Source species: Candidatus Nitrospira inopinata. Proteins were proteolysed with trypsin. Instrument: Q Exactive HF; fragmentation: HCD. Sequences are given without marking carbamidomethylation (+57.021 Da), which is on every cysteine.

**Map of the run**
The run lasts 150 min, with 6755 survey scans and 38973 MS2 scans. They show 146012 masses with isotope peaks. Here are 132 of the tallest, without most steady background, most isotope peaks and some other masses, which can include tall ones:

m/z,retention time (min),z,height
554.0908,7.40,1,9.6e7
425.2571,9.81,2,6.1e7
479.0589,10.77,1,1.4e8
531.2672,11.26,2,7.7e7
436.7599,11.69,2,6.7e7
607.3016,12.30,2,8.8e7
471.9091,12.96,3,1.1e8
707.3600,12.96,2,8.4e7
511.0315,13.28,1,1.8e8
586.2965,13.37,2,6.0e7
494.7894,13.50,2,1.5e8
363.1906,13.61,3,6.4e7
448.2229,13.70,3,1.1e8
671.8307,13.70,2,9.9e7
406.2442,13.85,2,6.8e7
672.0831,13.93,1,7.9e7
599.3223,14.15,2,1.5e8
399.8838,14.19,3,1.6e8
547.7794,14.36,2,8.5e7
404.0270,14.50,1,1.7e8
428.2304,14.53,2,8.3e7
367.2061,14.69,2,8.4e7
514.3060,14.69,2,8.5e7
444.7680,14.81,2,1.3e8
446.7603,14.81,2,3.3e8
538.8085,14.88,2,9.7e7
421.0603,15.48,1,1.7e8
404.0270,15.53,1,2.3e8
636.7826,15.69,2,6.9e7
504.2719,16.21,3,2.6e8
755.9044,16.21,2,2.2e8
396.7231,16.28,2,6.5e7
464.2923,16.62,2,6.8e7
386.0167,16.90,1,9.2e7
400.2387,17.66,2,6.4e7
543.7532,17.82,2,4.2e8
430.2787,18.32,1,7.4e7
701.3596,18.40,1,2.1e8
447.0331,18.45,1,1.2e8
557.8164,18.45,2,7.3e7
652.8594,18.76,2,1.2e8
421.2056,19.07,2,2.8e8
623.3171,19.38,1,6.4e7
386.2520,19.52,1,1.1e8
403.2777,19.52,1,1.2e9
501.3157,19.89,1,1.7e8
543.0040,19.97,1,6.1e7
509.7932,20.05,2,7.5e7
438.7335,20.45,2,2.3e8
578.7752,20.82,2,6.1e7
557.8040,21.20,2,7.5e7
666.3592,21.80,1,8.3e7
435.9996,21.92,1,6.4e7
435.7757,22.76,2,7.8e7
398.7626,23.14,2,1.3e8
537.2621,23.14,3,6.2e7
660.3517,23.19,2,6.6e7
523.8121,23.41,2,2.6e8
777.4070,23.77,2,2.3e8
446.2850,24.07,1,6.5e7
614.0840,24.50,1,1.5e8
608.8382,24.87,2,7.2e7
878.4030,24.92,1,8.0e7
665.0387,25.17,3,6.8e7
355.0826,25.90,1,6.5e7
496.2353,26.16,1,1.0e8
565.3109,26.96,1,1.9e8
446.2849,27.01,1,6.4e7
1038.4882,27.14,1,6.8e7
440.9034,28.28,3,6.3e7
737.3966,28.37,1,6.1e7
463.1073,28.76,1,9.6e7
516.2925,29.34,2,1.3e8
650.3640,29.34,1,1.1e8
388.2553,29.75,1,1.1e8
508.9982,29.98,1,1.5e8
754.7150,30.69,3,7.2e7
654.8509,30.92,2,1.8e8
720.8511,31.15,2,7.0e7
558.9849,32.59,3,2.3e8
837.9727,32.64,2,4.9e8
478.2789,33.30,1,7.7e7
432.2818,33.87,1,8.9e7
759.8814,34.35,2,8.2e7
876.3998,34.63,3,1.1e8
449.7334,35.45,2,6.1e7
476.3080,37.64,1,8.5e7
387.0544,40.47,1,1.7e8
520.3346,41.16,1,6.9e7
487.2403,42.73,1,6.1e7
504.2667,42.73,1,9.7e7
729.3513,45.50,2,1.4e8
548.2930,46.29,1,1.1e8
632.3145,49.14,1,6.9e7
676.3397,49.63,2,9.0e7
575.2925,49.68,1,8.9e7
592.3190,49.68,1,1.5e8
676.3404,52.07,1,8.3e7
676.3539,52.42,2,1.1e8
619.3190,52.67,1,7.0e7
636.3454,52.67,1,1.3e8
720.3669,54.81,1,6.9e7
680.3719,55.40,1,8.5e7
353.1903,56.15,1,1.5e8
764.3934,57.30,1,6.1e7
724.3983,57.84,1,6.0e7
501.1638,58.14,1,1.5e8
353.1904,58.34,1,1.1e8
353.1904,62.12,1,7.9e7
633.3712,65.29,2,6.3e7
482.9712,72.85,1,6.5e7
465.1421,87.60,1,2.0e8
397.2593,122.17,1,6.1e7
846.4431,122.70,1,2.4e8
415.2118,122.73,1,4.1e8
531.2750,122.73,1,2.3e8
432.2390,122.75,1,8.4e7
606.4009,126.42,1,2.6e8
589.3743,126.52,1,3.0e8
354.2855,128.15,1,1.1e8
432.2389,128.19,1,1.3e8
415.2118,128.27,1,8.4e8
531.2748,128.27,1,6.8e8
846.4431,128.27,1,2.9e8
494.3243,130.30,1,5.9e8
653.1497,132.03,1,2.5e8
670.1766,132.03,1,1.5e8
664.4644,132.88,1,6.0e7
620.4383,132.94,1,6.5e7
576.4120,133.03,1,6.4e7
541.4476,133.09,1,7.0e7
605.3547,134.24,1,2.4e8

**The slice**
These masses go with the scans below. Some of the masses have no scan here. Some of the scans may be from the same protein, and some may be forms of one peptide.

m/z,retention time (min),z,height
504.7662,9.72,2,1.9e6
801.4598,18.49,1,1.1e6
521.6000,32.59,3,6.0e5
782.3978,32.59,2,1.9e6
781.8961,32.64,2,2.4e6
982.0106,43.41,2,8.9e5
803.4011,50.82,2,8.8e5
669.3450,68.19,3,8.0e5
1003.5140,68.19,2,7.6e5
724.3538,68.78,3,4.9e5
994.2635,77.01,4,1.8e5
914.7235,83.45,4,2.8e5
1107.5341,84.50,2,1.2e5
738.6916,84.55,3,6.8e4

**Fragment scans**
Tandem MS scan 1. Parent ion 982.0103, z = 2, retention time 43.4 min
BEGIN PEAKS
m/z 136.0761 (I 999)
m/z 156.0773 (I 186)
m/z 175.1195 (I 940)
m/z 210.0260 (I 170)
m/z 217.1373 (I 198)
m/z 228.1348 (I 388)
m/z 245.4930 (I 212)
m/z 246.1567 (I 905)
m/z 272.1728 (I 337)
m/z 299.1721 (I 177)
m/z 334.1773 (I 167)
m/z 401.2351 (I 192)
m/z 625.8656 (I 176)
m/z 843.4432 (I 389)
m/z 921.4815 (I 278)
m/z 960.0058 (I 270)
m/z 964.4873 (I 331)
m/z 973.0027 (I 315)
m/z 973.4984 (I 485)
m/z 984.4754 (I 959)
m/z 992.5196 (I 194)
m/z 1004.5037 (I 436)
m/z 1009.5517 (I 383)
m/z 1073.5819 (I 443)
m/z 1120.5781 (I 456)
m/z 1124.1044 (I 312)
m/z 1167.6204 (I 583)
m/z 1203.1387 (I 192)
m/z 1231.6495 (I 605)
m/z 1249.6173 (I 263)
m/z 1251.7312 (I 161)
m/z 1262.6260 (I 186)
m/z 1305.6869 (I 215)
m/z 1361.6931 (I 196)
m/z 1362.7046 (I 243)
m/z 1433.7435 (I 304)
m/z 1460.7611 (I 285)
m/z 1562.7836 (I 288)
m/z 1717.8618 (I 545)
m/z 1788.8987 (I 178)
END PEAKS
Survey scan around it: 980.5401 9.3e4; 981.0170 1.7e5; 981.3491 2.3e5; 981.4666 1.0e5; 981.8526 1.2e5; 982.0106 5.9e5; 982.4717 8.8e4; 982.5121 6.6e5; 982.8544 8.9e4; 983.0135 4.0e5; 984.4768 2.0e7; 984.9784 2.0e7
Peptide call: MIREALEQAGYVVQEAR 99%
Peaks accounted for:
BEGIN PEAKS
m/z 136.0761 (I 999) (immonium Y)
m/z 156.0773 (I 186) (n/a)
m/z 175.1195 (I 940) (y1)
m/z 210.0260 (I 170) (n/a)
m/z 217.1373 (I 198) (a2)
m/z 228.1348 (I 388) (internal VQ)
m/z 245.4930 (I 212) (n/a)
m/z 246.1567 (I 905) (y2)
m/z 272.1728 (I 337) (n/a)
m/z 299.1721 (I 177) (n/a)
m/z 334.1773 (I 167) (n/a)
m/z 401.2351 (I 192) (b3)
m/z 625.8656 (I 176) (n/a)
m/z 843.4432 (I 389) (b7)
m/z 921.4815 (I 278) (y8)
m/z 960.0058 (I 270) (n/a)
m/z 964.4873 (I 331) (n/a)
m/z 973.0027 (I 315) (p-H2O 2+)
m/z 973.4984 (I 485) (p-NH3 2+)
m/z 984.4754 (I 959) (n/a)
m/z 992.5196 (I 194) (y9)
m/z 1004.5037 (I 436) (n/a)
m/z 1009.5517 (I 383) (n/a)
m/z 1073.5819 (I 443) (n/a)
m/z 1120.5781 (I 456) (y10)
m/z 1124.1044 (I 312) (n/a)
m/z 1167.6204 (I 583) (n/a)
m/z 1203.1387 (I 192) (n/a)
m/z 1231.6495 (I 605) (n/a)
m/z 1249.6173 (I 263) (y11)
m/z 1251.7312 (I 161) (n/a)
m/z 1262.6260 (I 186) (b11)
m/z 1305.6869 (I 215) (n/a)
m/z 1361.6931 (I 196) (b12)
m/z 1362.7046 (I 243) (y12)
m/z 1433.7435 (I 304) (y13)
m/z 1460.7611 (I 285) (b13)
m/z 1562.7836 (I 288) (y14)
m/z 1717.8618 (I 545) (b15)
m/z 1788.8987 (I 178) (b16)
END PEAKS

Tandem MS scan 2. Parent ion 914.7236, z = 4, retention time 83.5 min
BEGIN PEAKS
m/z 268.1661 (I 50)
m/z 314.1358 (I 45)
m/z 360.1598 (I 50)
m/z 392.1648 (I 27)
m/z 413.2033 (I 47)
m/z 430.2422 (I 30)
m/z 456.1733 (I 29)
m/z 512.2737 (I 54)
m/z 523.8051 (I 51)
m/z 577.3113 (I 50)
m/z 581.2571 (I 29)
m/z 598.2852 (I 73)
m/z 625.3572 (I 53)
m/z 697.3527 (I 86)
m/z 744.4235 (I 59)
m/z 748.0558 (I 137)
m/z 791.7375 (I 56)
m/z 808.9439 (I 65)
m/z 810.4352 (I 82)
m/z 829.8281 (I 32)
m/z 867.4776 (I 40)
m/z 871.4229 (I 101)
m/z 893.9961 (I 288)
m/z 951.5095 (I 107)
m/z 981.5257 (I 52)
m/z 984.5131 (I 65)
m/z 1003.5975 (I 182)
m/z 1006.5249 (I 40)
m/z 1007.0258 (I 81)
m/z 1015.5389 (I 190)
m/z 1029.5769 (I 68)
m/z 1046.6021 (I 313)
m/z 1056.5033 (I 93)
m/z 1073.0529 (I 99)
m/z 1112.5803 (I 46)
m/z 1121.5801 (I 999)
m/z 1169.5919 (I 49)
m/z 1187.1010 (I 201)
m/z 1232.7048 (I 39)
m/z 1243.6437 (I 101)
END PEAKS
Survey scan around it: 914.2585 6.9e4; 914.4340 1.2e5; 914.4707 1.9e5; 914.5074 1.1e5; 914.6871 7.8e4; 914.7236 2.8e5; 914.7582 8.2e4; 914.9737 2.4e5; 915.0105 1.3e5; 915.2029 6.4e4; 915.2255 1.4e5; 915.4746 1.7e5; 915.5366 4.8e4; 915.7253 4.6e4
Peptide call: ANPTDVVLMDILMPDQDGLESILALRQEFPSAR via the M+1 peak 90%
Peaks accounted for:
BEGIN PEAKS
m/z 268.1661 (I 50) (n/a)
m/z 314.1358 (I 45) (internal PTD)
m/z 360.1598 (I 50) (internal LMD)
m/z 392.1648 (I 27) (n/a)
m/z 413.2033 (I 47) (internal PTDV)
m/z 430.2422 (I 30) (y4)
m/z 456.1733 (I 29) (internal PDQD)
m/z 512.2737 (I 54) (internal PTDVV)
m/z 523.8051 (I 51) (n/a)
m/z 577.3113 (I 50) (y5)
m/z 581.2571 (I 29) (b6-NH3)
m/z 598.2852 (I 73) (b6)
m/z 625.3572 (I 53) (internal PTDVVL)
m/z 697.3527 (I 86) (b7)
m/z 744.4235 (I 59) (y13 2+)
m/z 748.0558 (I 137) (y20 3+)
m/z 791.7375 (I 56) (y21 3+)
m/z 808.9439 (I 65) (y14 2+)
m/z 810.4352 (I 82) (b8)
m/z 829.8281 (I 32) (n/a)
m/z 867.4776 (I 40) (n/a)
m/z 871.4229 (I 101) (n/a)
m/z 893.9961 (I 288) (y16 2+)
m/z 951.5095 (I 107) (y17 2+)
m/z 981.5257 (I 52) (n/a)
m/z 984.5131 (I 65) (n/a)
m/z 1003.5975 (I 182) (n/a)
m/z 1006.5249 (I 40) (n/a)
m/z 1007.0258 (I 81) (y18-NH3 2+)
m/z 1015.5389 (I 190) (y18 2+)
m/z 1029.5769 (I 68) (n/a)
m/z 1046.6021 (I 313) (n/a)
m/z 1056.5033 (I 93) (b10)
m/z 1073.0529 (I 99) (y19 2+)
m/z 1112.5803 (I 46) (y20-H2O 2+)
m/z 1121.5801 (I 999) (y20 2+)
m/z 1169.5919 (I 49) (b11)
m/z 1187.1010 (I 201) (y21 2+)
m/z 1232.7048 (I 39) (n/a)
m/z 1243.6437 (I 101) (y22 2+)
END PEAKS

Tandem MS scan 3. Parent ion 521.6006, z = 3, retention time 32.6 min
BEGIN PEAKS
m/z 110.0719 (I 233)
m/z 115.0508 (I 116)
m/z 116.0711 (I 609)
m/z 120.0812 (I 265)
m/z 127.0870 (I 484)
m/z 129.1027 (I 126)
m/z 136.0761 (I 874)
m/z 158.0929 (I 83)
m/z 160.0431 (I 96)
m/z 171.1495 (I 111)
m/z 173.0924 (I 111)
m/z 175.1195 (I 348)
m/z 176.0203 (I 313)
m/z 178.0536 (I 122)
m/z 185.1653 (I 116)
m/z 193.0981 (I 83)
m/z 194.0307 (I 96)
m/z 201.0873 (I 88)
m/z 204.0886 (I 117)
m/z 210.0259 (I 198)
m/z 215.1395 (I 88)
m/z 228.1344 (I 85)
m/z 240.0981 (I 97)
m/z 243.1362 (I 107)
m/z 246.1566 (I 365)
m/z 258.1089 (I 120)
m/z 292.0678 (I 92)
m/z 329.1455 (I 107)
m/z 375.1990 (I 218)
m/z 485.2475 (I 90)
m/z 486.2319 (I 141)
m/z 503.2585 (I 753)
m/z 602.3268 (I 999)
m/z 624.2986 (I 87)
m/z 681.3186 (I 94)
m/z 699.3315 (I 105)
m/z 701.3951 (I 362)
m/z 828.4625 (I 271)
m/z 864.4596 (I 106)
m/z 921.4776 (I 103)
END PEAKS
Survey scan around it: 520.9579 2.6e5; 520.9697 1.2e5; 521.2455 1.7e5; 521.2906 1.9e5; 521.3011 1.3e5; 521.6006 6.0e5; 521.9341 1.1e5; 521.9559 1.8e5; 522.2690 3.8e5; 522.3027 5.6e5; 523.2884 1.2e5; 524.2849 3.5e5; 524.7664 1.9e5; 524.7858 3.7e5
Compared with scan 1, the neutral mass is about 400.23 Da lighter. The peaks in common include that scan's y1, y2 and y8.
Peptide call: EALEQAGYVVQEAR 99%
Peaks accounted for:
BEGIN PEAKS
m/z 110.0719 (I 233) (n/a)
m/z 115.0508 (I 116) (n/a)
m/z 116.0711 (I 609) (n/a)
m/z 120.0812 (I 265) (n/a)
m/z 127.0870 (I 484) (n/a)
m/z 129.1027 (I 126) (n/a)
m/z 136.0761 (I 874) (immonium Y)
m/z 158.0929 (I 83) (y1-NH3)
m/z 160.0431 (I 96) (n/a)
m/z 171.1495 (I 111) (n/a)
m/z 173.0924 (I 111) (a2)
m/z 175.1195 (I 348) (y1)
m/z 176.0203 (I 313) (n/a)
m/z 178.0536 (I 122) (n/a)
m/z 185.1653 (I 116) (n/a)
m/z 193.0981 (I 83) (n/a)
m/z 194.0307 (I 96) (n/a)
m/z 201.0873 (I 88) (b2)
m/z 204.0886 (I 117) (n/a)
m/z 210.0259 (I 198) (n/a)
m/z 215.1395 (I 88) (internal LE-CO)
m/z 228.1344 (I 85) (internal VQ)
m/z 240.0981 (I 97) (internal EQ-H2O)
m/z 243.1362 (I 107) (internal LE)
m/z 246.1566 (I 365) (y2)
m/z 258.1089 (I 120) (internal EQ)
m/z 292.0678 (I 92) (n/a)
m/z 329.1455 (I 107) (internal EQA)
m/z 375.1990 (I 218) (y3)
m/z 485.2475 (I 90) (y4-H2O)
m/z 486.2319 (I 141) (y4-NH3)
m/z 503.2585 (I 753) (y4)
m/z 602.3268 (I 999) (y5)
m/z 624.2986 (I 87) (b6-H2O)
m/z 681.3186 (I 94) (b7-H2O)
m/z 699.3315 (I 105) (b7)
m/z 701.3951 (I 362) (y6)
m/z 828.4625 (I 271) (n/a)
m/z 864.4596 (I 106) (y7)
m/z 921.4776 (I 103) (y8)
END PEAKS

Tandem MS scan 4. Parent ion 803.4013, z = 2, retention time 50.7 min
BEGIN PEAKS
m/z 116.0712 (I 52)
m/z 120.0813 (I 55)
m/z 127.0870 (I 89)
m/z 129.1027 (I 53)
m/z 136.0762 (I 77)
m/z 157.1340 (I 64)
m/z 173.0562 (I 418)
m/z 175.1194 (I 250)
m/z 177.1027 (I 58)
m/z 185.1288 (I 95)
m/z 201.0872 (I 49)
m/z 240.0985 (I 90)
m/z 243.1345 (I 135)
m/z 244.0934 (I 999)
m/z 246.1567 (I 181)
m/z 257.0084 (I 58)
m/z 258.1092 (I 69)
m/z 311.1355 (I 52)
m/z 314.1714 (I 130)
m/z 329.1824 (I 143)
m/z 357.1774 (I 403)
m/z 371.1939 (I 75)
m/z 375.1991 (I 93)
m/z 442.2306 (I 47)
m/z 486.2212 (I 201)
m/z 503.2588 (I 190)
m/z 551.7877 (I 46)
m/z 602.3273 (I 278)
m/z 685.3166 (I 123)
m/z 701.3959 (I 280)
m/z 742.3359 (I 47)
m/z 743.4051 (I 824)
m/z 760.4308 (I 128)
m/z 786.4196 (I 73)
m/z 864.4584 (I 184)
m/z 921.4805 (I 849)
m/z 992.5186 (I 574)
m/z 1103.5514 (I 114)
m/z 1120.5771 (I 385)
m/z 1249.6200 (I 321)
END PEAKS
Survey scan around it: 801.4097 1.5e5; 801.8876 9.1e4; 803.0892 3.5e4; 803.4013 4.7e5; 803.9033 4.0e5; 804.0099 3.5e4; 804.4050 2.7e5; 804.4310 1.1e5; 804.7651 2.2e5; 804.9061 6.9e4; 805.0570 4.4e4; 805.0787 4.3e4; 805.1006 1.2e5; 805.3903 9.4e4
Relative to scan 3, the neutral mass is about 43.01 Da heavier. The peaks in common include that scan's y1, y2, y3, y4, y5, y6, y7 and y8. Shifted by that mass: scan 3's b2 to 244.0934, b7 to 742.3359.
Peptide call: [Carbamyl]-EALEQAGYVVQEAR 90%
Peaks accounted for:
BEGIN PEAKS
m/z 116.0712 (I 52) (n/a)
m/z 120.0813 (I 55) (n/a)
m/z 127.0870 (I 89) (n/a)
m/z 129.1027 (I 53) (n/a)
m/z 136.0762 (I 77) (immonium Y)
m/z 157.1340 (I 64) (internal AL-CO)
m/z 173.0562 (I 418) (b1)
m/z 175.1194 (I 250) (y1)
m/z 177.1027 (I 58) (n/a)
m/z 185.1288 (I 95) (internal AL)
m/z 201.0872 (I 49) (internal EA)
m/z 240.0985 (I 90) (internal EQ-H2O)
m/z 243.1345 (I 135) (internal LE)
m/z 244.0934 (I 999) (b2)
m/z 246.1567 (I 181) (y2)
m/z 257.0084 (I 58) (n/a)
m/z 258.1092 (I 69) (internal EQ)
m/z 311.1355 (I 52) (n/a)
m/z 314.1714 (I 130) (internal ALE)
m/z 329.1824 (I 143) (a3)
m/z 357.1774 (I 403) (b3)
m/z 371.1939 (I 75) (internal LEQ)
m/z 375.1991 (I 93) (y3)
m/z 442.2306 (I 47) (internal ALEQ)
m/z 486.2212 (I 201) (b4)
m/z 503.2588 (I 190) (y4)
m/z 551.7877 (I 46) (y10-H2O 2+)
m/z 602.3273 (I 278) (y5)
m/z 685.3166 (I 123) (b6)
m/z 701.3959 (I 280) (y6)
m/z 742.3359 (I 47) (b7)
m/z 743.4051 (I 824) (n/a)
m/z 760.4308 (I 128) (n/a)
m/z 786.4196 (I 73) (n/a)
m/z 864.4584 (I 184) (y7)
m/z 921.4805 (I 849) (y8)
m/z 992.5186 (I 574) (y9)
m/z 1103.5514 (I 114) (n/a)
m/z 1120.5771 (I 385) (y10)
m/z 1249.6200 (I 321) (y11)
END PEAKS

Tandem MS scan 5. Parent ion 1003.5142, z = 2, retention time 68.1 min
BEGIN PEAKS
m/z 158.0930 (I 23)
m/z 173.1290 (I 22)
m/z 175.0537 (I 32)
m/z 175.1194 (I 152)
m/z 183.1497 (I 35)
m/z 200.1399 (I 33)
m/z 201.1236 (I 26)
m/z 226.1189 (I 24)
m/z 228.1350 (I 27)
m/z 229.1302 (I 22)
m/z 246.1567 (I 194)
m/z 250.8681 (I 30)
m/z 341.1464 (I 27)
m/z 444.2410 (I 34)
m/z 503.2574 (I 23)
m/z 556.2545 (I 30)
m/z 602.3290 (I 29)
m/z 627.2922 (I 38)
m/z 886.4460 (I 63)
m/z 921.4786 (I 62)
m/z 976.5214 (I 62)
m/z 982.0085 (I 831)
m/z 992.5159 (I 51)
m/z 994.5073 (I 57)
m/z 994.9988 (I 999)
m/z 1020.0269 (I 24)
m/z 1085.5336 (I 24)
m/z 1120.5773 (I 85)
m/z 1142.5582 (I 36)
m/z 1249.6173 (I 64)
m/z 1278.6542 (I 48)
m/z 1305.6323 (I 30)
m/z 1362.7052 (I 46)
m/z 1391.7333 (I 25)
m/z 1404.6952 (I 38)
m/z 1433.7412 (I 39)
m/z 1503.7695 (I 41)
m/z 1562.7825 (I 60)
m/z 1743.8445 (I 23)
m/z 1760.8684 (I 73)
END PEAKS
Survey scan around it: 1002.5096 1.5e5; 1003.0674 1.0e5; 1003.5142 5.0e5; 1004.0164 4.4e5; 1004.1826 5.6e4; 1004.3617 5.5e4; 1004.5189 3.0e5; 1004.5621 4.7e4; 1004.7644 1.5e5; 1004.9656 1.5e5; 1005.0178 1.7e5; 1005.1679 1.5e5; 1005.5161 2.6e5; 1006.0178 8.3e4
Relative to scan 1, the neutral mass is about 43.01 Da heavier. The peaks in common include that scan's y2, y8, y9, y10, y11, y12, y13 and y14. Shifted by that mass: scan 1's b3 to 444.2410, b7 to 886.4460, b11 to 1305.6323, b12 to 1404.6952, b13 to 1503.7695.
Peptide call: [Carbamyl]-MIREALEQAGYVVQEAR 90%
Peaks accounted for:
BEGIN PEAKS
m/z 158.0930 (I 23) (y1-NH3)
m/z 173.1290 (I 22) (n/a)
m/z 175.0537 (I 32) (b1)
m/z 175.1194 (I 152) (y1)
m/z 183.1497 (I 35) (n/a)
m/z 200.1399 (I 33) (internal VQ-CO)
m/z 201.1236 (I 26) (n/a)
m/z 226.1189 (I 24) (n/a)
m/z 228.1350 (I 27) (internal VQ)
m/z 229.1302 (I 22) (y2-NH3)
m/z 246.1567 (I 194) (y2)
m/z 250.8681 (I 30) (n/a)
m/z 341.1464 (I 27) (n/a)
m/z 444.2410 (I 34) (b3)
m/z 503.2574 (I 23) (y4)
m/z 556.2545 (I 30) (b4-NH3)
m/z 602.3290 (I 29) (y5)
m/z 627.2922 (I 38) (b5-NH3)
m/z 886.4460 (I 63) (b7)
m/z 921.4786 (I 62) (y8)
m/z 976.5214 (I 62) (n/a)
m/z 982.0085 (I 831) (n/a)
m/z 992.5159 (I 51) (y9)
m/z 994.5073 (I 57) (p-H2O 2+)
m/z 994.9988 (I 999) (p-NH3 2+)
m/z 1020.0269 (I 24) (n/a)
m/z 1085.5336 (I 24) (b9)
m/z 1120.5773 (I 85) (y10)
m/z 1142.5582 (I 36) (b10)
m/z 1249.6173 (I 64) (y11)
m/z 1278.6542 (I 48) (n/a)
m/z 1305.6323 (I 30) (b11)
m/z 1362.7052 (I 46) (y12)
m/z 1391.7333 (I 25) (n/a)
m/z 1404.6952 (I 38) (b12)
m/z 1433.7412 (I 39) (y13)
m/z 1503.7695 (I 41) (b13)
m/z 1562.7825 (I 60) (y14)
m/z 1743.8445 (I 23) (b15-NH3)
m/z 1760.8684 (I 73) (b15)
END PEAKS

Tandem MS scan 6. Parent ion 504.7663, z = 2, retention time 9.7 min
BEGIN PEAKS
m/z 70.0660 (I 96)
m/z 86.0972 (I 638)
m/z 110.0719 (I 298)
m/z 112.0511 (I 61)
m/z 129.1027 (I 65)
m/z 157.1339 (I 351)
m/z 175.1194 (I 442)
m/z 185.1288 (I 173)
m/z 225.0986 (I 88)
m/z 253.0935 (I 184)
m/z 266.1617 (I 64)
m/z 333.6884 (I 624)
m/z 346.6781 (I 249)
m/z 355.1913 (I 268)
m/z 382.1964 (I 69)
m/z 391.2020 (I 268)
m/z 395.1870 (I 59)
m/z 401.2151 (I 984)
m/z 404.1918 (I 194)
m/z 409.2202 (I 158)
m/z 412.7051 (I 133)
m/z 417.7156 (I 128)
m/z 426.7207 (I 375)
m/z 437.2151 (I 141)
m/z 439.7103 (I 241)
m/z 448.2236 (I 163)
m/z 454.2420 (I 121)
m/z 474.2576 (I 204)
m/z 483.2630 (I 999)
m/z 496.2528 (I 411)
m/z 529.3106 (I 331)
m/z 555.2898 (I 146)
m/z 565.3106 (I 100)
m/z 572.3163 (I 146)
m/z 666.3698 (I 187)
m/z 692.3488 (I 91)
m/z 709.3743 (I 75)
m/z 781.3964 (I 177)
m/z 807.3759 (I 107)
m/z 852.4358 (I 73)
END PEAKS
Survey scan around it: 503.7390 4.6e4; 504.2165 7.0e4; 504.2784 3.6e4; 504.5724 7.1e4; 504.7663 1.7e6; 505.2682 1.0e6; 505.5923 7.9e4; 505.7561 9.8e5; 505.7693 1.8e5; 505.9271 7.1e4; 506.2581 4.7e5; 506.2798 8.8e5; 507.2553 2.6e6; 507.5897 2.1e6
Peptide call: LADHK[Carbamyl]PER 75%; else [Carbamyl]-LADHKPER 15%
Peaks accounted for, assuming the first:
BEGIN PEAKS
m/z 70.0660 (I 96) (immonium P)
m/z 86.0972 (I 638) (immonium L/I)
m/z 110.0719 (I 298) (immonium H)
m/z 112.0511 (I 61) (n/a)
m/z 129.1027 (I 65) (n/a)
m/z 157.1339 (I 351) (a2)
m/z 175.1194 (I 442) (y1)
m/z 185.1288 (I 173) (b2)
m/z 225.0986 (I 88) (internal DH-CO)
m/z 253.0935 (I 184) (internal DH)
m/z 266.1617 (I 64) (n/a)
m/z 333.6884 (I 624) (n/a)
m/z 346.6781 (I 249) (y5-NH3 2+)
m/z 355.1913 (I 268) (y5 2+)
m/z 382.1964 (I 69) (n/a)
m/z 391.2020 (I 268) (n/a)
m/z 395.1870 (I 59) (n/a)
m/z 401.2151 (I 984) (y3)
m/z 404.1918 (I 194) (y6-NH3 2+)
m/z 409.2202 (I 158) (a4)
m/z 412.7051 (I 133) (y6 2+)
m/z 417.7156 (I 128) (n/a)
m/z 426.7207 (I 375) (n/a)
m/z 437.2151 (I 141) (b4)
m/z 439.7103 (I 241) (y7-NH3 2+)
m/z 448.2236 (I 163) (y7 2+)
m/z 454.2420 (I 121) (n/a)
m/z 474.2576 (I 204) (n/a)
m/z 483.2630 (I 999) (n/a)
m/z 496.2528 (I 411) (p-NH3 2+)
m/z 529.3106 (I 331) (n/a)
m/z 555.2898 (I 146) (y4-NH3)
m/z 565.3106 (I 100) (n/a)
m/z 572.3163 (I 146) (y4)
m/z 666.3698 (I 187) (n/a)
m/z 692.3488 (I 91) (y5-NH3)
m/z 709.3743 (I 75) (y5)
m/z 781.3964 (I 177) (n/a)
m/z 807.3759 (I 107) (y6-NH3)
m/z 852.4358 (I 73) (n/a)
END PEAKS

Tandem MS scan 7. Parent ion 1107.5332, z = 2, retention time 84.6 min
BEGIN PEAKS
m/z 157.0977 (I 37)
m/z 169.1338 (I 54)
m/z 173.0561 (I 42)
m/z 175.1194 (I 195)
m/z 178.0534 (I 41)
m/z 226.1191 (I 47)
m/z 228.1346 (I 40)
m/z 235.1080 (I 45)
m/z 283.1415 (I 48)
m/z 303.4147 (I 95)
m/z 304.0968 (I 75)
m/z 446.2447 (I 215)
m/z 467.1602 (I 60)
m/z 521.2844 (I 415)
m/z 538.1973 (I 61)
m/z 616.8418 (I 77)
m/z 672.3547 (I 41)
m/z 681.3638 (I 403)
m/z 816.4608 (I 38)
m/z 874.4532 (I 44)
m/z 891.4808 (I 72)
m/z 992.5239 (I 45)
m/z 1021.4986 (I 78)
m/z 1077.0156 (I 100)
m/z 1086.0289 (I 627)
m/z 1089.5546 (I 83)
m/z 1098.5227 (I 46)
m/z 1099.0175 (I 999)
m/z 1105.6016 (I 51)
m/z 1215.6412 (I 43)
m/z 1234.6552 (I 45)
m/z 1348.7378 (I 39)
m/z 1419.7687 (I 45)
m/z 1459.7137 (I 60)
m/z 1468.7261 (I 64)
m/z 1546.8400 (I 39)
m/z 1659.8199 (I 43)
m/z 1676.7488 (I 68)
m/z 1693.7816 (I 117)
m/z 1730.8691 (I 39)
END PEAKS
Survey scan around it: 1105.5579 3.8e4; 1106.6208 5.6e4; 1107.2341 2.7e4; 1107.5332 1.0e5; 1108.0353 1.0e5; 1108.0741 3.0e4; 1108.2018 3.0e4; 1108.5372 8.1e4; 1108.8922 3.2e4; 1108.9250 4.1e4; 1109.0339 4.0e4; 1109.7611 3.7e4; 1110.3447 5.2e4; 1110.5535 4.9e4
Peptide call: [Carbamyl]-EMYASIDELIDRVDAQFR 90%
Peaks accounted for:
BEGIN PEAKS
m/z 157.0977 (I 37) (n/a)
m/z 169.1338 (I 54) (n/a)
m/z 173.0561 (I 42) (b1)
m/z 175.1194 (I 195) (y1)
m/z 178.0534 (I 41) (n/a)
m/z 226.1191 (I 47) (n/a)
m/z 228.1346 (I 40) (n/a)
m/z 235.1080 (I 45) (internal YA)
m/z 283.1415 (I 48) (n/a)
m/z 303.4147 (I 95) (n/a)
m/z 304.0968 (I 75) (b2)
m/z 446.2447 (I 215) (n/a)
m/z 467.1602 (I 60) (b3)
m/z 521.2844 (I 415) (y4)
m/z 538.1973 (I 61) (b4)
m/z 616.8418 (I 77) (y10 2+)
m/z 672.3547 (I 41) (y11-H2O 2+)
m/z 681.3638 (I 403) (y11 2+)
m/z 816.4608 (I 38) (n/a)
m/z 874.4532 (I 44) (y15 2+)
m/z 891.4808 (I 72) (y7)
m/z 992.5239 (I 45) (n/a)
m/z 1021.4986 (I 78) (y17 2+)
m/z 1077.0156 (I 100) (n/a)
m/z 1086.0289 (I 627) (n/a)
m/z 1089.5546 (I 83) (n/a)
m/z 1098.5227 (I 46) (p-H2O 2+)
m/z 1099.0175 (I 999) (p-NH3 2+)
m/z 1105.6016 (I 51) (n/a)
m/z 1215.6412 (I 43) (y10-NH3)
m/z 1234.6552 (I 45) (n/a)
m/z 1348.7378 (I 39) (n/a)
m/z 1419.7687 (I 45) (n/a)
m/z 1459.7137 (I 60) (y12-NH3)
m/z 1468.7261 (I 64) (n/a)
m/z 1546.8400 (I 39) (n/a)
m/z 1659.8199 (I 43) (n/a)
m/z 1676.7488 (I 68) (b14-NH3)
m/z 1693.7816 (I 117) (b14)
m/z 1730.8691 (I 39) (y15-NH3)
END PEAKS

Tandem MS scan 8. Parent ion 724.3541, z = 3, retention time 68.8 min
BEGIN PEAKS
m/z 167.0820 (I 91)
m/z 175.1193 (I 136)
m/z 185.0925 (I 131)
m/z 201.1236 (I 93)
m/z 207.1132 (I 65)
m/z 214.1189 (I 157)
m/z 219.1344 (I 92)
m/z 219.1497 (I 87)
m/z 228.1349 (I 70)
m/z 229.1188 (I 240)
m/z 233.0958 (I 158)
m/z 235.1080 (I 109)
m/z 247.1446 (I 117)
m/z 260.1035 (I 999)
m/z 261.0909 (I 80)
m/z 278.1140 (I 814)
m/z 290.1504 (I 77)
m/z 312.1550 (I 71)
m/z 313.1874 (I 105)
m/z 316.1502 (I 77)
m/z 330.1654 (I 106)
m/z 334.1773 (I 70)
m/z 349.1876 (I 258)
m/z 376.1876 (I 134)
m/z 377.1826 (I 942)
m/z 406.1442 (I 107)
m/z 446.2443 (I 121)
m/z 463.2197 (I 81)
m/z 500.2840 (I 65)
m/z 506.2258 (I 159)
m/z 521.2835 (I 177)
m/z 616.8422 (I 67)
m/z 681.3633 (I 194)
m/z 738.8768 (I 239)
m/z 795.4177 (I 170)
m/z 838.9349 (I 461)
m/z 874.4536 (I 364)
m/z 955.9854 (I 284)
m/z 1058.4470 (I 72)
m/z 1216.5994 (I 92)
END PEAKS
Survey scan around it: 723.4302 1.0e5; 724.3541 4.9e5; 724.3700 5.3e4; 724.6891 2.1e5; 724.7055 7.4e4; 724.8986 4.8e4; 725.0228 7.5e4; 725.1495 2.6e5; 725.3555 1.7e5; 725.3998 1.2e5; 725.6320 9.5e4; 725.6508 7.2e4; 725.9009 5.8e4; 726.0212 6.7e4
Compared with scan 7, the neutral mass is about 43.01 Da lighter. Recurring here: scan 7's y1, y4, y10 2+, y11 2+ and y15 2+. Shifted by that mass: scan 7's b2 to 261.0909.
Peptide call: EMYASIDELIDRVDAQFR 99%
Peaks accounted for:
BEGIN PEAKS
m/z 167.0820 (I 91) (n/a)
m/z 175.1193 (I 136) (y1)
m/z 185.0925 (I 131) (n/a)
m/z 201.1236 (I 93) (n/a)
m/z 207.1132 (I 65) (n/a)
m/z 214.1189 (I 157) (n/a)
m/z 219.1344 (I 92) (n/a)
m/z 219.1497 (I 87) (n/a)
m/z 228.1349 (I 70) (n/a)
m/z 229.1188 (I 240) (n/a)
m/z 233.0958 (I 158) (a2)
m/z 235.1080 (I 109) (n/a)
m/z 247.1446 (I 117) (n/a)
m/z 260.1035 (I 999) (n/a)
m/z 261.0909 (I 80) (b2)
m/z 278.1140 (I 814) (n/a)
m/z 290.1504 (I 77) (n/a)
m/z 312.1550 (I 71) (n/a)
m/z 313.1874 (I 105) (n/a)
m/z 316.1502 (I 77) (internal SID)
m/z 330.1654 (I 106) (n/a)
m/z 334.1773 (I 70) (n/a)
m/z 349.1876 (I 258) (n/a)
m/z 376.1876 (I 134) (n/a)
m/z 377.1826 (I 942) (n/a)
m/z 406.1442 (I 107) (b3-H2O)
m/z 446.2443 (I 121) (y7 2+)
m/z 463.2197 (I 81) (n/a)
m/z 500.2840 (I 65) (n/a)
m/z 506.2258 (I 159) (n/a)
m/z 521.2835 (I 177) (y4)
m/z 616.8422 (I 67) (y10 2+)
m/z 681.3633 (I 194) (y11 2+)
m/z 738.8768 (I 239) (y12 2+)
m/z 795.4177 (I 170) (y13 2+)
m/z 838.9349 (I 461) (y14 2+)
m/z 874.4536 (I 364) (y15 2+)
m/z 955.9854 (I 284) (y16 2+)
m/z 1058.4470 (I 72) (n/a)
m/z 1216.5994 (I 92) (n/a)
END PEAKS

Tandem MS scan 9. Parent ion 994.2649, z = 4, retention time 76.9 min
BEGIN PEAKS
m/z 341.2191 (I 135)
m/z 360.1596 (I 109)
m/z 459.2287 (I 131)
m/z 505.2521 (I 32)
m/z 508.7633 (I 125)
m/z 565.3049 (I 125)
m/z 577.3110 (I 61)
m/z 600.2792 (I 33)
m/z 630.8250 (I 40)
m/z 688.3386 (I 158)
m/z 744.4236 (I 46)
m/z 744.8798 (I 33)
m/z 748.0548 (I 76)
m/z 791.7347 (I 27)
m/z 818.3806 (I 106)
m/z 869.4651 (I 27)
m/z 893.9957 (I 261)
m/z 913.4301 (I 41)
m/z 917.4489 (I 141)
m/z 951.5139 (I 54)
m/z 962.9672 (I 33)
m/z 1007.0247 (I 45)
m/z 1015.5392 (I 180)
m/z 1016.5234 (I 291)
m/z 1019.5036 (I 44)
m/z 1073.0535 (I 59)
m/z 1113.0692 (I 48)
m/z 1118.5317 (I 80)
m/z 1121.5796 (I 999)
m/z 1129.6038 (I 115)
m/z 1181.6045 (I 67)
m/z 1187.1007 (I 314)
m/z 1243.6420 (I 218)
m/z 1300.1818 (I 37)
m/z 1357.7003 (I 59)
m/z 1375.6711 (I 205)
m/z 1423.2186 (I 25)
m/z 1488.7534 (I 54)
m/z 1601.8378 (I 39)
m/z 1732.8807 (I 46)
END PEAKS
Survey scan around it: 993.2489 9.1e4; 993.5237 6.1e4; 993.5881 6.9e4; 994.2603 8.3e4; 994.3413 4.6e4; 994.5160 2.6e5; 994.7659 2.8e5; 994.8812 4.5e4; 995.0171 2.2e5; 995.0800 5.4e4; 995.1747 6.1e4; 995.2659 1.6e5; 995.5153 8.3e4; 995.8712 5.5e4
Peptide call: YRANPTDVVLMDILMPDQDGLESILALRQEFPSAR 90%
Peaks accounted for:
BEGIN PEAKS
m/z 341.2191 (I 135) (n/a)
m/z 360.1596 (I 109) (internal LMD)
m/z 459.2287 (I 131) (b8 2+)
m/z 505.2521 (I 32) (b4)
m/z 508.7633 (I 125) (b9 2+)
m/z 565.3049 (I 125) (b10 2+)
m/z 577.3110 (I 61) (y5)
m/z 600.2792 (I 33) (n/a)
m/z 630.8250 (I 40) (b11 2+)
m/z 688.3386 (I 158) (b12 2+)
m/z 744.4236 (I 46) (y13 2+)
m/z 744.8798 (I 33) (b13 2+)
m/z 748.0548 (I 76) (y20 3+)
m/z 791.7347 (I 27) (y21 3+)
m/z 818.3806 (I 106) (b7)
m/z 869.4651 (I 27) (n/a)
m/z 893.9957 (I 261) (y16 2+)
m/z 913.4301 (I 41) (n/a)
m/z 917.4489 (I 141) (b8)
m/z 951.5139 (I 54) (y17 2+)
m/z 962.9672 (I 33) (n/a)
m/z 1007.0247 (I 45) (y18-NH3 2+)
m/z 1015.5392 (I 180) (y18 2+)
m/z 1016.5234 (I 291) (b9)
m/z 1019.5036 (I 44) (n/a)
m/z 1073.0535 (I 59) (y19 2+)
m/z 1113.0692 (I 48) (y20-NH3 2+)
m/z 1118.5317 (I 80) (n/a)
m/z 1121.5796 (I 999) (y20 2+)
m/z 1129.6038 (I 115) (b10)
m/z 1181.6045 (I 67) (n/a)
m/z 1187.1007 (I 314) (y21 2+)
m/z 1243.6420 (I 218) (y22 2+)
m/z 1300.1818 (I 37) (y23 2+)
m/z 1357.7003 (I 59) (y24 2+)
m/z 1375.6711 (I 205) (b12)
m/z 1423.2186 (I 25) (y25 2+)
m/z 1488.7534 (I 54) (b13)
m/z 1601.8378 (I 39) (b14)
m/z 1732.8807 (I 46) (b15)
END PEAKS

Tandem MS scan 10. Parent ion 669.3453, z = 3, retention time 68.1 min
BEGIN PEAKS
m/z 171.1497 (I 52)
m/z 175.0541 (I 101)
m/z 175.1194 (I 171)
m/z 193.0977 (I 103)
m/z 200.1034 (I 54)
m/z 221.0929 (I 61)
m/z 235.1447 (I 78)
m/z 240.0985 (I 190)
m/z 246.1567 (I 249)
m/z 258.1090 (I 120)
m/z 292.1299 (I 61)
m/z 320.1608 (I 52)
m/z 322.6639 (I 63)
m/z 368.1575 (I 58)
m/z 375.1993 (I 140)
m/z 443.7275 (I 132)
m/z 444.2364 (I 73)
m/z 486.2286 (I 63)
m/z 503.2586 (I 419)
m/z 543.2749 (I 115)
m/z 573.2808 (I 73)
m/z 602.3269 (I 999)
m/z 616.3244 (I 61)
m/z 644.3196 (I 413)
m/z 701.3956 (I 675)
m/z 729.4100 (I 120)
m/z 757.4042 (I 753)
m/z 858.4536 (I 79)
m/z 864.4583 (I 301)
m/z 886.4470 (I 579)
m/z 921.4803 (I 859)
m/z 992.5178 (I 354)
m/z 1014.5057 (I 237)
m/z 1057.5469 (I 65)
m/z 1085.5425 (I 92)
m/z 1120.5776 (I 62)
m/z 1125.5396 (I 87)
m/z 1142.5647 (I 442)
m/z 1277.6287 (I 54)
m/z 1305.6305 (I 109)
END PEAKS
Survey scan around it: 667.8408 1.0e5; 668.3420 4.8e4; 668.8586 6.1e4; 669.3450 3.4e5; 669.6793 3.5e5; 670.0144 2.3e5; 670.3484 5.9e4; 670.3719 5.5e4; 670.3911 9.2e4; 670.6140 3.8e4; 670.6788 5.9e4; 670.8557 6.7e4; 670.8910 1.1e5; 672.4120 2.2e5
Same neutral mass as scan 5, in a different charge state and at about the same time. Shared peaks include scan 5's b11, y1, y2, y4, y5, y8, y9 and y10.
Peptide call: [Carbamyl]-MIREALEQAGYVVQEAR 90%
Peaks accounted for:
BEGIN PEAKS
m/z 171.1497 (I 52) (n/a)
m/z 175.0541 (I 101) (b1)
m/z 175.1194 (I 171) (y1)
m/z 193.0977 (I 103) (internal GY-CO)
m/z 200.1034 (I 54) (internal QA)
m/z 221.0929 (I 61) (internal GY)
m/z 235.1447 (I 78) (n/a)
m/z 240.0985 (I 190) (internal EQ-H2O)
m/z 246.1567 (I 249) (y2)
m/z 258.1090 (I 120) (internal EQ)
m/z 292.1299 (I 61) (internal AGY)
m/z 320.1608 (I 52) (internal GYV)
m/z 322.6639 (I 63) (b5 2+)
m/z 368.1575 (I 58) (n/a)
m/z 375.1993 (I 140) (y3)
m/z 443.7275 (I 132) (b7 2+)
m/z 444.2364 (I 73) (b3)
m/z 486.2286 (I 63) (y4-NH3)
m/z 503.2586 (I 419) (y4)
m/z 543.2749 (I 115) (b9 2+)
m/z 573.2808 (I 73) (b4)
m/z 602.3269 (I 999) (y5)
m/z 616.3244 (I 61) (a5)
m/z 644.3196 (I 413) (b5)
m/z 701.3956 (I 675) (y6)
m/z 729.4100 (I 120) (a6)
m/z 757.4042 (I 753) (b6)
m/z 858.4536 (I 79) (a7)
m/z 864.4583 (I 301) (y7)
m/z 886.4470 (I 579) (b7)
m/z 921.4803 (I 859) (y8)
m/z 992.5178 (I 354) (y9)
m/z 1014.5057 (I 237) (b8)
m/z 1057.5469 (I 65) (a9)
m/z 1085.5425 (I 92) (b9)
m/z 1120.5776 (I 62) (y10)
m/z 1125.5396 (I 87) (b10-NH3)
m/z 1142.5647 (I 442) (b10)
m/z 1277.6287 (I 54) (a11)
m/z 1305.6305 (I 109) (b11)
END PEAKS

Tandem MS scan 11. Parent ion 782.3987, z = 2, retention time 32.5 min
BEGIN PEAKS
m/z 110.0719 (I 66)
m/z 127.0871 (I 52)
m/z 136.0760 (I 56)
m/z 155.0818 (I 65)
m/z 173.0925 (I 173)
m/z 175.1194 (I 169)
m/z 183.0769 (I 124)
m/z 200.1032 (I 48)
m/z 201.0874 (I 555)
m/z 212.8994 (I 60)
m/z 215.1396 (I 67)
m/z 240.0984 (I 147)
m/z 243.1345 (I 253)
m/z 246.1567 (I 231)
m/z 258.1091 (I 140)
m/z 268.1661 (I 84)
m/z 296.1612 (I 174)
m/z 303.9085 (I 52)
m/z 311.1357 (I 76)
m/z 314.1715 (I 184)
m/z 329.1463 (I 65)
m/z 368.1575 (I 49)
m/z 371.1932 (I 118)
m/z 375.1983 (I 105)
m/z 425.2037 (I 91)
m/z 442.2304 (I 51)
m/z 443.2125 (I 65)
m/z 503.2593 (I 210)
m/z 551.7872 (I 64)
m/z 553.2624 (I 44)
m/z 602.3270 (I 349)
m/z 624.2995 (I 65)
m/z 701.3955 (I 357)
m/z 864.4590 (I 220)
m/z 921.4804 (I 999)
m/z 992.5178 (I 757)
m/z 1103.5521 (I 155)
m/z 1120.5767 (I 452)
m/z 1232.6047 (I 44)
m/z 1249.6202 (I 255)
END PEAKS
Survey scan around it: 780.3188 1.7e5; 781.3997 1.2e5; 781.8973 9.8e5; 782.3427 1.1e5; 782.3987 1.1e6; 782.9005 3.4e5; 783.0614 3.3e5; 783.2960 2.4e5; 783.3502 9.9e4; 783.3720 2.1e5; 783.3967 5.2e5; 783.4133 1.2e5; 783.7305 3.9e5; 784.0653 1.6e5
Peptide call: EALEQAGYVVQEAR via the M+1 peak 99%
Peaks accounted for:
BEGIN PEAKS
m/z 110.0719 (I 66) (n/a)
m/z 127.0871 (I 52) (n/a)
m/z 136.0760 (I 56) (immonium Y)
m/z 155.0818 (I 65) (n/a)
m/z 173.0925 (I 173) (a2)
m/z 175.1194 (I 169) (y1)
m/z 183.0769 (I 124) (b2-H2O)
m/z 200.1032 (I 48) (internal QA)
m/z 201.0874 (I 555) (b2)
m/z 212.8994 (I 60) (n/a)
m/z 215.1396 (I 67) (internal LE-CO)
m/z 240.0984 (I 147) (internal EQ-H2O)
m/z 243.1345 (I 253) (internal LE)
m/z 246.1567 (I 231) (y2)
m/z 258.1091 (I 140) (internal EQ)
m/z 268.1661 (I 84) (n/a)
m/z 296.1612 (I 174) (b3-H2O)
m/z 303.9085 (I 52) (n/a)
m/z 311.1357 (I 76) (internal EQA-H2O)
m/z 314.1715 (I 184) (b3)
m/z 329.1463 (I 65) (internal EQA)
m/z 368.1575 (I 49) (n/a)
m/z 371.1932 (I 118) (internal LEQ)
m/z 375.1983 (I 105) (y3)
m/z 425.2037 (I 91) (b4-H2O)
m/z 442.2304 (I 51) (internal ALEQ)
m/z 443.2125 (I 65) (b4)
m/z 503.2593 (I 210) (y4)
m/z 551.7872 (I 64) (y10-H2O 2+)
m/z 553.2624 (I 44) (b5-H2O)
m/z 602.3270 (I 349) (y5)
m/z 624.2995 (I 65) (b6-H2O)
m/z 701.3955 (I 357) (y6)
m/z 864.4590 (I 220) (y7)
m/z 921.4804 (I 999) (y8)
m/z 992.5178 (I 757) (y9)
m/z 1103.5521 (I 155) (y10-NH3)
m/z 1120.5767 (I 452) (y10)
m/z 1232.6047 (I 44) (n/a)
m/z 1249.6202 (I 255) (y11)
END PEAKS

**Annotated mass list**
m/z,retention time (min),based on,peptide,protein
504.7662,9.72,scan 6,LADHK[Carbamyl]PER (site uncertain),yhbH
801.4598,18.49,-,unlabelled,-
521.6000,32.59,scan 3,EALEQAGYVVQEAR,"Signal transduction response regulator, receiver domain (A0A0S4KRW6)"
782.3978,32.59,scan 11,EALEQAGYVVQEAR via the M+1 peak,"Signal transduction response regulator, receiver domain (A0A0S4KRW6)"
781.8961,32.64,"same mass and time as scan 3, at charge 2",EALEQAGYVVQEAR,"Signal transduction response regulator, receiver domain (A0A0S4KRW6)"
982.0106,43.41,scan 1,MIREALEQAGYVVQEAR,"Signal transduction response regulator, receiver domain (A0A0S4KRW6)"
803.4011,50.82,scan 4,[Carbamyl]-EALEQAGYVVQEAR,"Signal transduction response regulator, receiver domain (A0A0S4KRW6)"
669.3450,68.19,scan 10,[Carbamyl]-MIREALEQAGYVVQEAR,"Signal transduction response regulator, receiver domain (A0A0S4KRW6)"
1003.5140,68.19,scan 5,[Carbamyl]-MIREALEQAGYVVQEAR,"Signal transduction response regulator, receiver domain (A0A0S4KRW6)"
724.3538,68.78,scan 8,EMYASIDELIDRVDAQFR,yhbH
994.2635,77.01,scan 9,YRANPTDVVLMDILMPDQDGLESILALRQEFPSAR,"Signal transduction response regulator, receiver domain (A0A0S4KRW6)"
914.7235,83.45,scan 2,ANPTDVVLMDILMPDQDGLESILALRQEFPSAR via the M+1 peak,"Signal transduction response regulator, receiver domain (A0A0S4KRW6)"
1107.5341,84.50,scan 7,[Carbamyl]-EMYASIDELIDRVDAQFR,yhbH
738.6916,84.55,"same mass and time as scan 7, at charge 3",[Carbamyl]-EMYASIDELIDRVDAQFR,yhbH

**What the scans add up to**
- Scans 1, 2, 3, 4, 5, 9, 10 and 11: 4 peptides of Signal transduction response regulator, receiver domain (NITINOP_1102, A0A0S4KRW6, Candidatus Nitrospira). These scans cover residues 16-32 and 41-75 of its 123 residues.
- Scans 6, 7 and 8: 2 peptides of Ribosome hibernation promoting factor (yhbH, A0A0S4KRU4, Candidatus Nitrospira). These scans cover residues 69-86 and 92-99 of its 110 residues.